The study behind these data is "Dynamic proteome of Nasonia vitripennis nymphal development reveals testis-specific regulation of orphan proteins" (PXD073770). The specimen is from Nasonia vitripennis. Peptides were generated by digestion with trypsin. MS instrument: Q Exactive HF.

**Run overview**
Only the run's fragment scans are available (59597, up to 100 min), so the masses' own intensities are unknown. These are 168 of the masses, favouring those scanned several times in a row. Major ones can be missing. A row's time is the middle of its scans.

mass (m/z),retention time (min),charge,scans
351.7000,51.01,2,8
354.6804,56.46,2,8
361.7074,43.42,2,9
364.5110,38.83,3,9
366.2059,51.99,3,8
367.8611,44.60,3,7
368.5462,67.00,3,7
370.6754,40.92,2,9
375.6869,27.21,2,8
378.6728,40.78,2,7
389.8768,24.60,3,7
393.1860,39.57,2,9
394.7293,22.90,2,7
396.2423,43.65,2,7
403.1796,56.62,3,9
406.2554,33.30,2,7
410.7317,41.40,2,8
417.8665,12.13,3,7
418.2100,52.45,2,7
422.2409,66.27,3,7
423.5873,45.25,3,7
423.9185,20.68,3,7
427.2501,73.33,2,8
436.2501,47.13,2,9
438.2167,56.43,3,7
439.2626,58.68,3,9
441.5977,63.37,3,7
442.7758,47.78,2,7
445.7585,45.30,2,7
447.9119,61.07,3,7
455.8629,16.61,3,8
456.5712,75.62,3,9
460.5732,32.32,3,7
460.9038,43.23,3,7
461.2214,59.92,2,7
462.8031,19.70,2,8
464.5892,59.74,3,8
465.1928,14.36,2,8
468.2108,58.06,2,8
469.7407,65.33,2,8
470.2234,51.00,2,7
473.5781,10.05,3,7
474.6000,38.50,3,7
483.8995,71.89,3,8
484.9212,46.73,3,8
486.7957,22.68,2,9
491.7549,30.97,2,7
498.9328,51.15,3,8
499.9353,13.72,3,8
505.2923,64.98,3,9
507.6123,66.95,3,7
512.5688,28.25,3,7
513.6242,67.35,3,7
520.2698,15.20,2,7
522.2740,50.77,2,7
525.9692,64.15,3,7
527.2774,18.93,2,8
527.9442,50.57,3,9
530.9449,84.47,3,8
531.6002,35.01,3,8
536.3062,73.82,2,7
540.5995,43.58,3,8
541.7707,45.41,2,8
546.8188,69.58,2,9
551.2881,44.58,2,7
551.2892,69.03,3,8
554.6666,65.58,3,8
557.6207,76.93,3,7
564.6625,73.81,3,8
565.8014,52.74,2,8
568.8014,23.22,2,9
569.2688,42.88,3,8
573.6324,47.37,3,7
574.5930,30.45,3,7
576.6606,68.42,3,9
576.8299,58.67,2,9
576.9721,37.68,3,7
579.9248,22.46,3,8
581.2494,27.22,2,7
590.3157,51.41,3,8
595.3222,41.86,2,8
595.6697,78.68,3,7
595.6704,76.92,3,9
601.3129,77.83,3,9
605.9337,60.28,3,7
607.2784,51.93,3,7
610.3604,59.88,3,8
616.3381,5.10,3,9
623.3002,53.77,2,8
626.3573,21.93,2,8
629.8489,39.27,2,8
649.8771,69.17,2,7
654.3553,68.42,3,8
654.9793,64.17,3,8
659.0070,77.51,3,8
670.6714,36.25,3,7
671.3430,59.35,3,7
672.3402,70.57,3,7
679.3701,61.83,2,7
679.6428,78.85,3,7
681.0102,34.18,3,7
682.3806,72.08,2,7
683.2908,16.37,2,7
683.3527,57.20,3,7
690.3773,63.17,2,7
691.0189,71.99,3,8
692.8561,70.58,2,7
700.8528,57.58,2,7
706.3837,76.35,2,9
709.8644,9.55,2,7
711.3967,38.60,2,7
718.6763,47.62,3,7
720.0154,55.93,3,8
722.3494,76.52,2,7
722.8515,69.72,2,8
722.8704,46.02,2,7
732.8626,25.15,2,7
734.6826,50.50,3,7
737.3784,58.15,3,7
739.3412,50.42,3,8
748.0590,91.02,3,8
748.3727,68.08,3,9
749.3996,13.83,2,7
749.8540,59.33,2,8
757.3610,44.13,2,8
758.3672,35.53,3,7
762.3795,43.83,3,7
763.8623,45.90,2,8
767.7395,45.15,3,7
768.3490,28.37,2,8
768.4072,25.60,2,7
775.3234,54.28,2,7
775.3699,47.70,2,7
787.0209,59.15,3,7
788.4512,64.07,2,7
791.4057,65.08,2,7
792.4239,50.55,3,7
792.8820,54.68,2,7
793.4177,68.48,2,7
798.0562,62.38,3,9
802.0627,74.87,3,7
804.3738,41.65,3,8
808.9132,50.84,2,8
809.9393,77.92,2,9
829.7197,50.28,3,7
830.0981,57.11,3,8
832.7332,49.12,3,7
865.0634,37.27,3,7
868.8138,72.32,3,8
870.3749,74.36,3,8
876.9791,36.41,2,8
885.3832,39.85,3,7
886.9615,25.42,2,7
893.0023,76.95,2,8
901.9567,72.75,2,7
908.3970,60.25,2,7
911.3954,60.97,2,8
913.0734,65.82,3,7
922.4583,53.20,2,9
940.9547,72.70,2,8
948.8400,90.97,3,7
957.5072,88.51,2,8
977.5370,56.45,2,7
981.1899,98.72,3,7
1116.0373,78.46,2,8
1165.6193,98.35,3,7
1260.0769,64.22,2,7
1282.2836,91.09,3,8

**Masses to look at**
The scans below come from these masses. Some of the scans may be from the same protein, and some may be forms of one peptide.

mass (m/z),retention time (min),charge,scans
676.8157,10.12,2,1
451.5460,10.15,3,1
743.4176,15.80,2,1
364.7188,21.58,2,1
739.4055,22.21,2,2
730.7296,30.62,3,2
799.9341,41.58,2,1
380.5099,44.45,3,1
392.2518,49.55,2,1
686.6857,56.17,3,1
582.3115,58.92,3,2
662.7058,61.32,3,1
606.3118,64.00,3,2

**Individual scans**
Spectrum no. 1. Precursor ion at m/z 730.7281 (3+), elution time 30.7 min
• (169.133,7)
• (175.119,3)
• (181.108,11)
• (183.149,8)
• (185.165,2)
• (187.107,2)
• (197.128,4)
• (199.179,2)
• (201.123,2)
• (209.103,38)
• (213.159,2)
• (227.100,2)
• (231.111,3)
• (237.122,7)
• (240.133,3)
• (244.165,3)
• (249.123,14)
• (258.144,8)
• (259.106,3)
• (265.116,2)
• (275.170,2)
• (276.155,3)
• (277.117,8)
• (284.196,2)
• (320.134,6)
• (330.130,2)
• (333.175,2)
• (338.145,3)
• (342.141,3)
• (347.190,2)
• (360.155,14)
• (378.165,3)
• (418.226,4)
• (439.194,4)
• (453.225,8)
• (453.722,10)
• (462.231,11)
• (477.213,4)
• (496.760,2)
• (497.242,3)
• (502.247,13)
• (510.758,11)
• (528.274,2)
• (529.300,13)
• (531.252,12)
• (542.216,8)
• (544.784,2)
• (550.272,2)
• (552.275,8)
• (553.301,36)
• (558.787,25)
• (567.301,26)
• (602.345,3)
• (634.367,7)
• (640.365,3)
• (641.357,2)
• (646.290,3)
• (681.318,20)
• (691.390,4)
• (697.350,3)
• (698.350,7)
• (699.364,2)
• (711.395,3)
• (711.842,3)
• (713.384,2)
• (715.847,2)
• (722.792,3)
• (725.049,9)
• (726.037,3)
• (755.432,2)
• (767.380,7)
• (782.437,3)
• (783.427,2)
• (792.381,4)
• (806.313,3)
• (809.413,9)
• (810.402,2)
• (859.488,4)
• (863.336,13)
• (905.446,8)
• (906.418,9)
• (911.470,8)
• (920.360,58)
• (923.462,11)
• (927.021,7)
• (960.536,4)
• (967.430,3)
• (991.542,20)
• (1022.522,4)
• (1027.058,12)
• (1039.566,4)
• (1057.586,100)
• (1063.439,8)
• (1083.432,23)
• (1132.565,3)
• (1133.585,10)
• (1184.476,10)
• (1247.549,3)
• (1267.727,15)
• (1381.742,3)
Top hit: HAETLEKNPLPTKEAIAAEK
Reliability: firm, 99%
Source protein: Thymosin beta (100113623, A0A7M7G5R1)
Fragment matches: 276.16 is y2, 347.19 is y3, 418.23 is y4, 602.35 is y6, 859.49 is y8, 960.54 is y9, 1057.59 is y10, 529.30 is y10²⁺, 1267.73 is y12, 634.37 is y12²⁺, 691.39 is y13²⁺, 755.43 is y14²⁺, 927.02 is y17²⁺, 991.54 is y18²⁺, 1027.06 is y19²⁺, 209.10 is b2, 338.15 is b3, 439.19 is b4, 552.28 is b5, 681.32 is b6, 809.41 is b7, 923.46 is b8, 462.23 is b8²⁺, 510.76 is b9²⁺, 1133.59 is b10, 567.30 is b10²⁺, 258.14 is y2-H2O, 713.38 is y7-H2O, 1039.57 is y10-H2O, 320.13 is b3-H2O, 792.38 is b7-NH3, 905.45 is b8-H2O, 906.42 is b8-NH3, 453.23 is b8-H2O²⁺, 453.72 is b8-NH3²⁺, 502.25 is b9-NH3²⁺, 558.79 is b10-NH3²⁺, 181.11 is a2, 725.05 is precursor-NH3³⁺, 640.37 is internal PTKEAI

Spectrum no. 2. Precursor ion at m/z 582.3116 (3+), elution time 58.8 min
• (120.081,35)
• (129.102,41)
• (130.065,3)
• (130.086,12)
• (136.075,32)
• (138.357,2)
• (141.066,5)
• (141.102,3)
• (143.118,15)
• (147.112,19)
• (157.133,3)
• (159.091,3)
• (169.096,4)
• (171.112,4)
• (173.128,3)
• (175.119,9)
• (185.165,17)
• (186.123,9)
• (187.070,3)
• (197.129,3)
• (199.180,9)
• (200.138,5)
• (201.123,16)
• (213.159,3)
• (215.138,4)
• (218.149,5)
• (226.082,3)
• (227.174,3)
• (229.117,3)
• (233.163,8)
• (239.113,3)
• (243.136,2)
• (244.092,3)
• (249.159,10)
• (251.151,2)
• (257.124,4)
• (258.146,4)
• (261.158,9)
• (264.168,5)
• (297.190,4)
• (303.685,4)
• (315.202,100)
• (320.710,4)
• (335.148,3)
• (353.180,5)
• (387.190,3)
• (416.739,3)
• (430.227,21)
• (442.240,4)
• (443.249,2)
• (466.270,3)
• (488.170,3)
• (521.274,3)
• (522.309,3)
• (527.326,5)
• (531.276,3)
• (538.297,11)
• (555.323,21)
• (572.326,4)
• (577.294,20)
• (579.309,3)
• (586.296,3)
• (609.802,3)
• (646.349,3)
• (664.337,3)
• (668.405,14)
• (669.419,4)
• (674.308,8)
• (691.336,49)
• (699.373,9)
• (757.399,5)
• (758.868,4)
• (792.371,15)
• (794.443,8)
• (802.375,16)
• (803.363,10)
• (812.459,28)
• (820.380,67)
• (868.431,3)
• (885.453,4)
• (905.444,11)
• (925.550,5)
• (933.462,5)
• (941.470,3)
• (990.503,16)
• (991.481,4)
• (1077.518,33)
Top hit: GKQQLISGIENFDPAK
Reliability: firm, 99%
Source protein: Thymosin beta (100113623, A0A7M7G5R1)
Fragment matches: 147.11 is y1, 218.15 is y2, 315.20 is y3, 430.23 is y4, 577.29 is y5, 691.34 is y6, 820.38 is y7, 933.46 is y8, 1077.52 is y10, 186.12 is b2, 442.24 is b4, 555.32 is b5, 668.41 is b6, 812.46 is b8, 925.55 is b9, 129.10 is y1-H2O, 130.09 is y1-NH3, 200.14 is y2-H2O, 201.12 is y2-NH3, 297.19 is y3-H2O, 674.31 is y6-NH3, 802.38 is y7-H2O, 169.10 is b2-NH3, 538.30 is b5-NH3, 794.44 is b8-H2O, 527.33 is a5, 143.12 is internal GI-CO, 171.11 is internal GI, 199.18 is internal LI-CO, 226.08 is internal EN-H2O, 227.17 is internal LI, 244.09 is internal EN, 257.12 is internal QQ, 258.15 is internal ISG, 120.08 is Imm-F

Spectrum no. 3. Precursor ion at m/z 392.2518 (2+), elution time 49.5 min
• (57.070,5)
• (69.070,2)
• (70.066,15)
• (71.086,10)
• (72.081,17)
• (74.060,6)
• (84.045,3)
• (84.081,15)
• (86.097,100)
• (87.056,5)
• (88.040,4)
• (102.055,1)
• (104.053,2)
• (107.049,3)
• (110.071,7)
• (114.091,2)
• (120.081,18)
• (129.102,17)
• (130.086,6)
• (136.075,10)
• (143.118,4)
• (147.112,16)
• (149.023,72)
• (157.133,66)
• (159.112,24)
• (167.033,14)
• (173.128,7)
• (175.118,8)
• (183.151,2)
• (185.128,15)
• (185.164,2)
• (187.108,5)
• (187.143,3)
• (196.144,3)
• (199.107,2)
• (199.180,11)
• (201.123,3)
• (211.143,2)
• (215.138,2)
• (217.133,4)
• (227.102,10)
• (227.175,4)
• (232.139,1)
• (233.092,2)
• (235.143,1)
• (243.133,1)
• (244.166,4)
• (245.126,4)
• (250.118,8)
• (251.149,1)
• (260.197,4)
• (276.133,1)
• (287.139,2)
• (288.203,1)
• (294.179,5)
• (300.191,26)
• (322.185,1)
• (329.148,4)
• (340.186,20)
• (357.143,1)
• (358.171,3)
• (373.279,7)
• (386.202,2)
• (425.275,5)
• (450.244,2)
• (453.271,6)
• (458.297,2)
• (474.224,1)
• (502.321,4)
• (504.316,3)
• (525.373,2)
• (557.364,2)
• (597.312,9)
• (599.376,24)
Top hit: AIPELIK
Reliability: good, 95%
Source protein: Armadillo segment polarity protein (100119214, A0A7M7QX19)
Fragment matches: 147.11 is y1, 260.20 is y2, 373.28 is y3, 502.32 is y4, 599.38 is y5, 300.19 is y5²⁺, 185.13 is b2, 129.10 is y1-H2O, 130.09 is y1-NH3, 157.13 is a2, 183.15 is internal IP-CO, 199.11 is internal PE-CO, 199.18 is internal LI-CO, 211.14 is internal IP, 215.14 is internal EL-CO, 227.10 is internal PE, 227.18 is internal LI, 243.13 is internal EL, 340.19 is internal IPE, 453.27 is internal IPEL, 70.07 is Imm-P, 84.05 is Imm-E-H2O, 84.08 is Imm-K-NH3, 86.10 is Imm-L/I, 102.06 is Imm-E

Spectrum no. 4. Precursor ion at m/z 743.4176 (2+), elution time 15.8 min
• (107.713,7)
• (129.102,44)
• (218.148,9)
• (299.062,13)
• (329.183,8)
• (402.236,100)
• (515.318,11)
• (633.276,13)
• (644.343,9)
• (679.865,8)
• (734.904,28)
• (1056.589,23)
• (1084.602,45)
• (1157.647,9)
Top hit: KAETAEKNVLPSAK
Reliability: good, 90%
Source protein: Thymosin beta (100113623, A0A7M7G5R1)
Fragment matches: 218.15 is y2, 402.24 is y4, 515.32 is y5, 1056.59 is y10, 1157.65 is y11, 329.18 is b3, 1084.60 is b10, 129.10 is y1-H2O, 734.90 is precursor-NH3²⁺

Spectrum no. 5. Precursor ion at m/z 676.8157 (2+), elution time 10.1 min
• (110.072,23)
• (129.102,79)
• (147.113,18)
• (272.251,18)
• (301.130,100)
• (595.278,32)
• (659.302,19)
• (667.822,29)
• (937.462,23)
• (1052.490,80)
Top hit: YHDNKDFASQK
Reliability: good, 90%
Source protein: CUB domain-containing protein (100678213, A0A7M7GH85)
Fragment matches: 147.11 is y1, 937.46 is y8, 1052.49 is y9, 595.28 is y10²⁺, 301.13 is b2, 129.10 is y1-H2O, 110.07 is Imm-H

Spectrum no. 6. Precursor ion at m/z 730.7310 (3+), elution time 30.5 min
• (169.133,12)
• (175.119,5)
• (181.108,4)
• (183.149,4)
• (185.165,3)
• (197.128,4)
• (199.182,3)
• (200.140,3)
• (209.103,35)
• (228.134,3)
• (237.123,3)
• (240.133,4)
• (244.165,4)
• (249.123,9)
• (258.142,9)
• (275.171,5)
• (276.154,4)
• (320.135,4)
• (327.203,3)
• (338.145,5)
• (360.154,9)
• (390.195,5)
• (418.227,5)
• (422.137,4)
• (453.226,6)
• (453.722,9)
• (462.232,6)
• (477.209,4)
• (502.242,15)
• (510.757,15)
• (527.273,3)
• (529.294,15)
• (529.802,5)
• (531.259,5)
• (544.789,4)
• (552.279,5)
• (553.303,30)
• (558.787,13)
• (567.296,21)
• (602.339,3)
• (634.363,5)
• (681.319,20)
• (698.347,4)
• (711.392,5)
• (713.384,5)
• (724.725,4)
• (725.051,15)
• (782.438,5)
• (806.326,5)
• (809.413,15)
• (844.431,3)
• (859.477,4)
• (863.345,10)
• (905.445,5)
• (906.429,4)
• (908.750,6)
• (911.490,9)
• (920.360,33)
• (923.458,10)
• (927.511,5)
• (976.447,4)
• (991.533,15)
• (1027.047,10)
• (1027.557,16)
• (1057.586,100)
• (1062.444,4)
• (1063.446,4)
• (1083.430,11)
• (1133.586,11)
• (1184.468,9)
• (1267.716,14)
The same precursor as scan 1 and at about the same time. Recurring here: scan 1's y4, y8, y10, y10²⁺, y12, y12²⁺, y18²⁺ and y19²⁺.
Top hit: HAETLEKNPLPTKEAIAAEK
Reliability: firm, 99%
Source protein: Thymosin beta (100113623, A0A7M7G5R1)
Fragment matches: 276.15 is y2, 418.23 is y4, 859.48 is y8, 1057.59 is y10, 529.29 is y10²⁺, 1267.72 is y12, 634.36 is y12²⁺, 991.53 is y18²⁺, 1027.05 is y19²⁺, 209.10 is b2, 338.15 is b3, 552.28 is b5, 681.32 is b6, 809.41 is b7, 923.46 is b8, 462.23 is b8²⁺, 510.76 is b9²⁺, 1133.59 is b10, 567.30 is b10²⁺, 258.14 is y2-H2O, 713.38 is y7-H2O, 320.14 is b3-H2O, 905.45 is b8-H2O, 906.43 is b8-NH3, 453.23 is b8-H2O²⁺, 453.72 is b8-NH3²⁺, 502.24 is b9-NH3²⁺, 558.79 is b10-NH3²⁺, 181.11 is a2, 724.73 is precursor-H2O³⁺, 725.05 is precursor-NH3³⁺, 327.20 is internal PTK, 1027.56 is y19²⁺ isotope

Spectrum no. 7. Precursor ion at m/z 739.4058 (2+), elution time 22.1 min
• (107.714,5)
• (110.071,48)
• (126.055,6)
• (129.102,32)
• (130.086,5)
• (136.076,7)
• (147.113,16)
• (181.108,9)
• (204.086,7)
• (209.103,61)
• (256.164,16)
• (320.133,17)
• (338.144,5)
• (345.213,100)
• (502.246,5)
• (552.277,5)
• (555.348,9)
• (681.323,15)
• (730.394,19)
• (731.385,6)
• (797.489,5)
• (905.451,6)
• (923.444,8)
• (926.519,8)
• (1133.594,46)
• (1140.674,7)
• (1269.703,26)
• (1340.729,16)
Compared with scan 1, the neutral mass is about 712.37 Da lighter. Recurring here: scan 1's b2, b3, b5, b6, b8 and b10. Shifted by that mass: that scan's y10 to 345.21 (y3 here), y12 to 555.35 (y5 here).
Top hit: HAETLEKNPLPTK
Reliability: firm, 99%
Source protein: Thymosin beta (100113623, A0A7M7G5R1)
Fragment matches: 147.11 is y1, 345.21 is y3, 555.35 is y5, 797.49 is y7, 926.52 is y8, 1140.67 is y10, 1269.70 is y11, 1340.73 is y12, 209.10 is b2, 338.14 is b3, 552.28 is b5, 681.32 is b6, 923.44 is b8, 1133.59 is b10, 129.10 is y1-H2O, 130.09 is y1-NH3, 320.13 is b3-H2O, 905.45 is b8-H2O, 502.25 is b9-NH3²⁺, 181.11 is a2, 730.39 is precursor-H2O²⁺, 110.07 is Imm-H

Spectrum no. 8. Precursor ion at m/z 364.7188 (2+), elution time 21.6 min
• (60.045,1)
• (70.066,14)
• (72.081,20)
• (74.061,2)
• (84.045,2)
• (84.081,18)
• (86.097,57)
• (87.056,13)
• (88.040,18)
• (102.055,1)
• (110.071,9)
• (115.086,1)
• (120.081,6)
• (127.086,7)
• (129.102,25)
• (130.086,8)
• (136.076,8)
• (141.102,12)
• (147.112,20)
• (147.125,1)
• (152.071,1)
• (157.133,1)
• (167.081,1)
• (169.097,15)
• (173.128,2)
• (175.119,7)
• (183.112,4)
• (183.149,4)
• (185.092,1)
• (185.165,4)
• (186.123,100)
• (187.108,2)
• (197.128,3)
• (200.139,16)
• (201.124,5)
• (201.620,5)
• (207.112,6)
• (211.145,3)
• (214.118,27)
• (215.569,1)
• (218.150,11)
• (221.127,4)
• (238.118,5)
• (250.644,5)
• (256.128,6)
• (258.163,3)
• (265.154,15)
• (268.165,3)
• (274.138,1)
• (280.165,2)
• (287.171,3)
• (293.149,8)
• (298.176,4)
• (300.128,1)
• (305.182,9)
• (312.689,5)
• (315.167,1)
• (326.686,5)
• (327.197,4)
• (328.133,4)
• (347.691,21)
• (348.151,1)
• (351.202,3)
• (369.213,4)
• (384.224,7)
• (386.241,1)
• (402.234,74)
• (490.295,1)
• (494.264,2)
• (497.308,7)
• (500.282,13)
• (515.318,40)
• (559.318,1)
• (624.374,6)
Compared with scan 4, the neutral mass is about 757.40 Da lighter. The peaks in common include scan 4's y2, y4 and y5.
Top hit: NVLPSAK
Reliability: firm, 99%
Source protein: Thymosin beta (100113623, A0A7M7G5R1)
Fragment matches: 147.11 is y1, 218.15 is y2, 305.18 is y3, 402.23 is y4, 201.62 is y4²⁺, 515.32 is y5, 258.16 is y5²⁺, 214.12 is b2, 129.10 is y1-H2O, 130.09 is y1-NH3, 200.14 is y2-H2O, 201.12 is y2-NH3, 287.17 is y3-H2O, 384.22 is y4-H2O, 497.31 is y5-H2O, 494.26 is b5-NH3, 87.06 is a1, 186.12 is a2, 167.08 is internal PS-H2O, 183.15 is internal LP-CO, 185.09 is internal PS, 211.15 is internal LP, 238.12 is internal PSA-H2O, 256.13 is internal PSA, 280.17 is internal LPS-H2O, 298.18 is internal LPS, 369.21 is internal LPSA, 60.05 is Imm-S, 70.07 is Imm-P, 72.08 is Imm-V, 84.08 is Imm-K-NH3, 86.10 is Imm-L/I

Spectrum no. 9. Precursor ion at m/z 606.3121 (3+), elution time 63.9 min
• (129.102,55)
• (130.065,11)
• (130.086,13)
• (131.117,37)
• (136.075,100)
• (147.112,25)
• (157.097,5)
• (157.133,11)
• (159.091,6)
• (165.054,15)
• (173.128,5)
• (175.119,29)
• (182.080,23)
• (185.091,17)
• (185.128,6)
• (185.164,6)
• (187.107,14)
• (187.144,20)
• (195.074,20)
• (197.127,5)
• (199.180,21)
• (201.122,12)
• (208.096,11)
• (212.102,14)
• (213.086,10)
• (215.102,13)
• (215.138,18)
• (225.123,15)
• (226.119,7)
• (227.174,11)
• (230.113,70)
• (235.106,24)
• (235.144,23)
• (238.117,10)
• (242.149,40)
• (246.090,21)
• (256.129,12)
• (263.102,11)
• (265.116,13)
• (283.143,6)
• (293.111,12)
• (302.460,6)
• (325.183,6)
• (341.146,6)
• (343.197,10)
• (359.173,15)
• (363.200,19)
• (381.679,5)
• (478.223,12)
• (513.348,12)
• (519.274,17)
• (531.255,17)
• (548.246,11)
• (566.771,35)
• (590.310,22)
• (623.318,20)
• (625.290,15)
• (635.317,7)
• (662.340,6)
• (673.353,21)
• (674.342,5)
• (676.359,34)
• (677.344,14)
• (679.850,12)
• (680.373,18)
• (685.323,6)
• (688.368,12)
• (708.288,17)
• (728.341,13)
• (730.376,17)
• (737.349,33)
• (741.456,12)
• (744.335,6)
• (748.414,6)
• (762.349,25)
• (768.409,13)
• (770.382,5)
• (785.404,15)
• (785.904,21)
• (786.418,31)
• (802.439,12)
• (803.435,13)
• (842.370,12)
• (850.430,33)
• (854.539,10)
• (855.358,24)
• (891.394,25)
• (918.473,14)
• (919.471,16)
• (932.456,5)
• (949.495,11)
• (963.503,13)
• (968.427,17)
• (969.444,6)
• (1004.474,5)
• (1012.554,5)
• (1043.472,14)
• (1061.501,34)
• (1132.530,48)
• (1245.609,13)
Top hit: TQQTLIAGIEHFDTSR
Reliability: firm, 99%
Source protein: Thymosin beta (100113623, A0A7M7G5R1)
Fragment matches: 175.12 is y1, 363.20 is y3, 478.22 is y4, 625.29 is y5, 762.35 is y6, 381.68 is y6²⁺, 891.39 is y7, 1004.47 is y8, 1061.50 is y9, 531.26 is y9²⁺, 1132.53 is y10, 566.77 is y10²⁺, 1245.61 is y11, 623.32 is y11²⁺, 679.85 is y12²⁺, 730.38 is y13²⁺, 230.11 is b2, 744.34 is y6-H2O, 1043.47 is y9-H2O, 785.40 is y14-H2O²⁺, 785.90 is y14-NH3²⁺, 212.10 is b2-H2O, 213.09 is b2-NH3, 341.15 is b3-NH3, 242.15 is internal IAG, 343.20 is internal QTL
Likely co-fragmented peptide: GHQGPC(+57.02)AFLIM(+15.99)ASGLDK, charge 3, m/z 606.63; its peaks: 147.11 is y1, 519.27 is y5, 590.31 is y6, 708.29 is b7, 737.35 is y7, 850.43 is y8, 855.36 is b8

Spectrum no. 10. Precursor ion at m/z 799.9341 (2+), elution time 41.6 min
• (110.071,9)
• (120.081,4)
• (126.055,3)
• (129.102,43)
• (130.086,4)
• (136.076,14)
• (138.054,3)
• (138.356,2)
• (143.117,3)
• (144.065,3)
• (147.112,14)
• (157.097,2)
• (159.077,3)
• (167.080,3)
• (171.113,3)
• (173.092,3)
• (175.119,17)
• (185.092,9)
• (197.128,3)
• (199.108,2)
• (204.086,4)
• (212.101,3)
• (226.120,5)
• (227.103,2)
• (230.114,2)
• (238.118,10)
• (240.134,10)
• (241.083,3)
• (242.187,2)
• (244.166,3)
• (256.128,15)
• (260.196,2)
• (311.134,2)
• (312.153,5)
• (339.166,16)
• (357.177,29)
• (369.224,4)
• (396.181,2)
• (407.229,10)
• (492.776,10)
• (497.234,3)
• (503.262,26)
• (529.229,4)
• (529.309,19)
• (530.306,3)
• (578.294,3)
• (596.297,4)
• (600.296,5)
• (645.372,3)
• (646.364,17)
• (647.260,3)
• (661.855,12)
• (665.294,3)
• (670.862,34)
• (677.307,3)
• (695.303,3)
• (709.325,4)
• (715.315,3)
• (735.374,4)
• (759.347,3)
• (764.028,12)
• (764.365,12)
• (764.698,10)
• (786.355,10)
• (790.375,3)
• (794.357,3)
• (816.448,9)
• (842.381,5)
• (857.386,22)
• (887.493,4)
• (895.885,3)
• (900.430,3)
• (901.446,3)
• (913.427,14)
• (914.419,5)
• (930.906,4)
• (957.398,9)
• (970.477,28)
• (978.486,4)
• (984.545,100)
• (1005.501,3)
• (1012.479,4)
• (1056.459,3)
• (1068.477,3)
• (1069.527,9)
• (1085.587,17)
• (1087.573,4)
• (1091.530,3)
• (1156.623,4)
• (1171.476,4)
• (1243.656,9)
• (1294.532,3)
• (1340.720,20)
Top hit: none found

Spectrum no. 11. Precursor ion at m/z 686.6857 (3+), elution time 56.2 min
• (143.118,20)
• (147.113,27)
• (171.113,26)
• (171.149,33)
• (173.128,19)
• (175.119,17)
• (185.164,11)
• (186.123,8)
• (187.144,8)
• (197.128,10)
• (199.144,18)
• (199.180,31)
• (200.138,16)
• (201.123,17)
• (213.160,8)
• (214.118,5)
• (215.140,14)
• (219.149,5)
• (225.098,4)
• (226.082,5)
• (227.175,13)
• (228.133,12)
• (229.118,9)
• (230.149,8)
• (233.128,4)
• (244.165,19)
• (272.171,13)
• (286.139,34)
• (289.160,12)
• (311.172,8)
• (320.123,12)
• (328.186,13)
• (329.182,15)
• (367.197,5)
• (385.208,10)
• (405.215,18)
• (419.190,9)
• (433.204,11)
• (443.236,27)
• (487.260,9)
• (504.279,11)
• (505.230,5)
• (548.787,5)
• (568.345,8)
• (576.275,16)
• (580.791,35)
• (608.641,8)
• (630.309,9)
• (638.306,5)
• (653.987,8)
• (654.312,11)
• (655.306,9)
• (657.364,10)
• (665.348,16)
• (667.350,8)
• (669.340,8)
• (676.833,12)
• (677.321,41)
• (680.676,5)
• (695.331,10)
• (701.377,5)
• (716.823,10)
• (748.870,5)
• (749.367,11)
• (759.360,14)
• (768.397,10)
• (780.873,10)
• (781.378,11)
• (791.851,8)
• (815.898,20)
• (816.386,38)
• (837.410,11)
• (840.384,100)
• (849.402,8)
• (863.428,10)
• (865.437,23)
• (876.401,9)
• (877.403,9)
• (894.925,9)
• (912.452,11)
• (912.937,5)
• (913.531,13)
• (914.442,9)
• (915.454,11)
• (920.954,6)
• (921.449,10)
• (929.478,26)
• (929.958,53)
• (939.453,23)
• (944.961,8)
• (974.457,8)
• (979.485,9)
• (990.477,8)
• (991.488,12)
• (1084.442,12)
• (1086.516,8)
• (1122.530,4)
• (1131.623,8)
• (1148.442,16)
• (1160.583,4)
Top hit: VVEVLQDRLEC(+57.02)ANENLR via the M+1 peak
Reliability: good, 90%
Fragment matches: 175.12 is y1, 876.40 is y7, 695.33 is y11²⁺, 759.36 is y12²⁺, 815.90 is y13²⁺, 865.44 is y14²⁺, 929.96 is y15²⁺, 979.49 is y16²⁺, 199.14 is b2, 328.19 is b3, 920.95 is y15-H2O²⁺, 921.45 is y15-NH3²⁺, 171.15 is a2, 680.68 is precursor-NH3³⁺, 877.40 is y7 isotope

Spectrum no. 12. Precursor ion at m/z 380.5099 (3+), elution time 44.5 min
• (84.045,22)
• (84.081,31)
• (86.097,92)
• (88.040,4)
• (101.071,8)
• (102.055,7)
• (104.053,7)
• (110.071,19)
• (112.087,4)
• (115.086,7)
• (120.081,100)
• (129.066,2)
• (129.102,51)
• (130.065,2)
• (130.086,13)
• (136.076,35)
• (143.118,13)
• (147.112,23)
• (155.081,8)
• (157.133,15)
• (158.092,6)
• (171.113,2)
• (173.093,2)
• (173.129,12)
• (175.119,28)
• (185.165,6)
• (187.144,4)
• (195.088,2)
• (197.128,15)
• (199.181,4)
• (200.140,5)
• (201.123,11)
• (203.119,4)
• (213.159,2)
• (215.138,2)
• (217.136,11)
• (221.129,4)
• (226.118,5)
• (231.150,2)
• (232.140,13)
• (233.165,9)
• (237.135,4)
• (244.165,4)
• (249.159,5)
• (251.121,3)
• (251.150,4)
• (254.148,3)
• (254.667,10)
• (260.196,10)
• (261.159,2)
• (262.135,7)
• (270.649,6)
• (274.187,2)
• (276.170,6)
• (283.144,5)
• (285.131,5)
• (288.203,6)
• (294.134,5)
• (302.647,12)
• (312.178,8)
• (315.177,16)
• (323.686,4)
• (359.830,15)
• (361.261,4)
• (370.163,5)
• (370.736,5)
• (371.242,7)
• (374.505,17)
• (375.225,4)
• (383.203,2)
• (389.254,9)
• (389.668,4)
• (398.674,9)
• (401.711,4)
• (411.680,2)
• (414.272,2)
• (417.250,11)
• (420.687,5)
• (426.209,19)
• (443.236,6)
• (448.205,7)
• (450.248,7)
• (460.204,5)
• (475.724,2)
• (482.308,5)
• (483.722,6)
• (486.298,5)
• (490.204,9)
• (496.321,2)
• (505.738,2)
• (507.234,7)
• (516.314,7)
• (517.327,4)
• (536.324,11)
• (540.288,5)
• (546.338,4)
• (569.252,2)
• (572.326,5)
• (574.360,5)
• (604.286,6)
Top hit: no peptide assigned

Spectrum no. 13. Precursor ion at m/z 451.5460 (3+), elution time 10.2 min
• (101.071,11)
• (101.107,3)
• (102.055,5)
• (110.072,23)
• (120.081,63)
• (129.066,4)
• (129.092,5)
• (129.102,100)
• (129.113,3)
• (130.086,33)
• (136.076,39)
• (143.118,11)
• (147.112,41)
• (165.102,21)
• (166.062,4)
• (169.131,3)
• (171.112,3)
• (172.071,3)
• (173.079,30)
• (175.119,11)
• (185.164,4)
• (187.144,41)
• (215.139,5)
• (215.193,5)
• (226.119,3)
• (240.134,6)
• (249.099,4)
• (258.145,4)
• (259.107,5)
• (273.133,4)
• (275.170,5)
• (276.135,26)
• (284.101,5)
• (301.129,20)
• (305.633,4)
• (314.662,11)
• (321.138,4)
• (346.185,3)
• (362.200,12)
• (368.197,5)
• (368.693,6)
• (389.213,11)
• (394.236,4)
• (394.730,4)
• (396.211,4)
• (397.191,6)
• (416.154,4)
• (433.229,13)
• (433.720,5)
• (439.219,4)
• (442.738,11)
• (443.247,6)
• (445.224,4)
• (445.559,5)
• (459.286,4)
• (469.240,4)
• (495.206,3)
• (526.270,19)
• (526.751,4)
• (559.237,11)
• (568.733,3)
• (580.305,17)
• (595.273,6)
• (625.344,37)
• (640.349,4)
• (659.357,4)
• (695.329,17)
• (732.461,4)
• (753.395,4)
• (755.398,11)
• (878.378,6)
Same neutral mass as scan 5, at another charge and at about the same time. Recurring here: scan 5's b2, y1 and y10²⁺.
Top hit: YHDNKDFASQK
Reliability: firm, 99%
Source protein: CUB domain-containing protein (100678213, A0A7M7GH85)
Fragment matches: 147.11 is y1, 275.17 is y2, 362.20 is y3, 580.31 is y5, 695.33 is y6, 469.24 is y8²⁺, 526.75 is y9²⁺, 595.27 is y10²⁺, 397.19 is y10³⁺, 301.13 is b2, 416.15 is b3, 129.10 is y1-H2O, 130.09 is y1-NH3, 258.15 is y2-NH3, 321.14 is b5-NH3²⁺, 273.13 is a2, 101.07 is Imm-Q, 101.11 is Imm-K, 110.07 is Imm-H, 120.08 is Imm-F, 136.08 is Imm-Y

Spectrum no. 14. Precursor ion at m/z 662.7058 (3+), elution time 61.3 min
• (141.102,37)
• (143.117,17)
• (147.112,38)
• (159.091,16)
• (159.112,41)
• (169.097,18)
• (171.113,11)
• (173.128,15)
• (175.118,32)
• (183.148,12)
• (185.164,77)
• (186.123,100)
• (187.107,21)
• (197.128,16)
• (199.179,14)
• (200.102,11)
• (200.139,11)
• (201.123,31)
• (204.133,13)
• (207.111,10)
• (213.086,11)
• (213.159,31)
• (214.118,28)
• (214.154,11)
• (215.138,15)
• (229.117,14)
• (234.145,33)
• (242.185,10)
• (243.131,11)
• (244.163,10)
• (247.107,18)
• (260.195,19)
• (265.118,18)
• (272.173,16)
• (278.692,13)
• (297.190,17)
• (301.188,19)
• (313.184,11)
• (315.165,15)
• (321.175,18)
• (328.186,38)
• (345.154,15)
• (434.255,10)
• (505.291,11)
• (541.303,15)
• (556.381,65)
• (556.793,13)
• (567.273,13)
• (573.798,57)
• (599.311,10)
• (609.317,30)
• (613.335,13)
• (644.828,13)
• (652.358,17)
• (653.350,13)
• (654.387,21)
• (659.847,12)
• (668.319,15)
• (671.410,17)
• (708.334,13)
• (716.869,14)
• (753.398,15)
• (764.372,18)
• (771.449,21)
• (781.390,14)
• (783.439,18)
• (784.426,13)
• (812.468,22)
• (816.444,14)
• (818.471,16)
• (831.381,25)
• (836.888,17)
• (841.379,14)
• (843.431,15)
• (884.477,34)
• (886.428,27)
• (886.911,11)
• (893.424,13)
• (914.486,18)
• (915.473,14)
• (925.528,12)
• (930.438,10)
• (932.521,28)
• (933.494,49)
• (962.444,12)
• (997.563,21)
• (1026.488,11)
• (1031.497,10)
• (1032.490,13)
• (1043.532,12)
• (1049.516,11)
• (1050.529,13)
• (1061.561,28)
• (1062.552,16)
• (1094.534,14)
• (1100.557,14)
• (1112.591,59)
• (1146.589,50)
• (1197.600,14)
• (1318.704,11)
Relative to scan 2, this peptide measures about 241.18 Da heavier. Recurring here: scan 2's b2, b8, b9 and y1. Shifted by that mass: scan 2's y3 to 556.38 (y5 here), y4 to 671.41 (y6 here), y5 to 818.47 (y7 here), y6 to 932.52 (y8 here), y7 to 1061.56 (y9 here).
Top hit: GKQQLISGIENFDPAKLK
Reliability: firm, 99%
Source protein: Thymosin beta (100113623, A0A7M7G5R1)
Fragment matches: 147.11 is y1, 260.20 is y2, 556.38 is y5, 278.69 is y5²⁺, 671.41 is y6, 818.47 is y7, 932.52 is y8, 1061.56 is y9, 1318.70 is y12, 659.85 is y12²⁺, 186.12 is b2, 812.47 is b8, 925.53 is b9, 242.19 is y2-H2O, 654.39 is y6-NH3, 1043.53 is y9-H2O, 169.10 is b2-NH3, 297.19 is internal PAK

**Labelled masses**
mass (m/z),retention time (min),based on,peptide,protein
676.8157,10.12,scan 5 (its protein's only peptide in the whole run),YHDNKDFASQK,CUB domain-containing protein (A0A7M7GH85) (rests on one peptide)
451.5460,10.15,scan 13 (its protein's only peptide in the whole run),YHDNKDFASQK,CUB domain-containing protein (A0A7M7GH85) (rests on one peptide)
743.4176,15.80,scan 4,KAETAEKNVLPSAK,Thymosin beta (A0A7M7G5R1)
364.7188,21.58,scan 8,NVLPSAK,Thymosin beta (A0A7M7G5R1)
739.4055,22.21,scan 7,HAETLEKNPLPTK,Thymosin beta (A0A7M7G5R1)
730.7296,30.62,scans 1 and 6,HAETLEKNPLPTKEAIAAEK,Thymosin beta (A0A7M7G5R1)
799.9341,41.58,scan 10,not assigned,-
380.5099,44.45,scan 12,not assigned,-
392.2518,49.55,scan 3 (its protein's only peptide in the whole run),AIPELIK,Armadillo segment polarity protein (A0A7M7QX19) (rests on one peptide)
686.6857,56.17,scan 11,VVEVLQDRLEC(+57.02)ANENLR via the M+1 peak,-
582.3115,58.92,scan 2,GKQQLISGIENFDPAK,Thymosin beta (A0A7M7G5R1)
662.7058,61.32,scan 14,GKQQLISGIENFDPAKLK,Thymosin beta (A0A7M7G5R1)
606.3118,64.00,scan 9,TQQTLIAGIEHFDTSR,Thymosin beta (A0A7M7G5R1)

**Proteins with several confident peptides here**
- Scans 1, 2, 4, 6, 7, 8, 9 and 14: 7 peptides of Thymosin beta (100113623, A0A7M7G5R1). These scans cover residues 33-46, 53-68 and 91-128 of its 131 residues.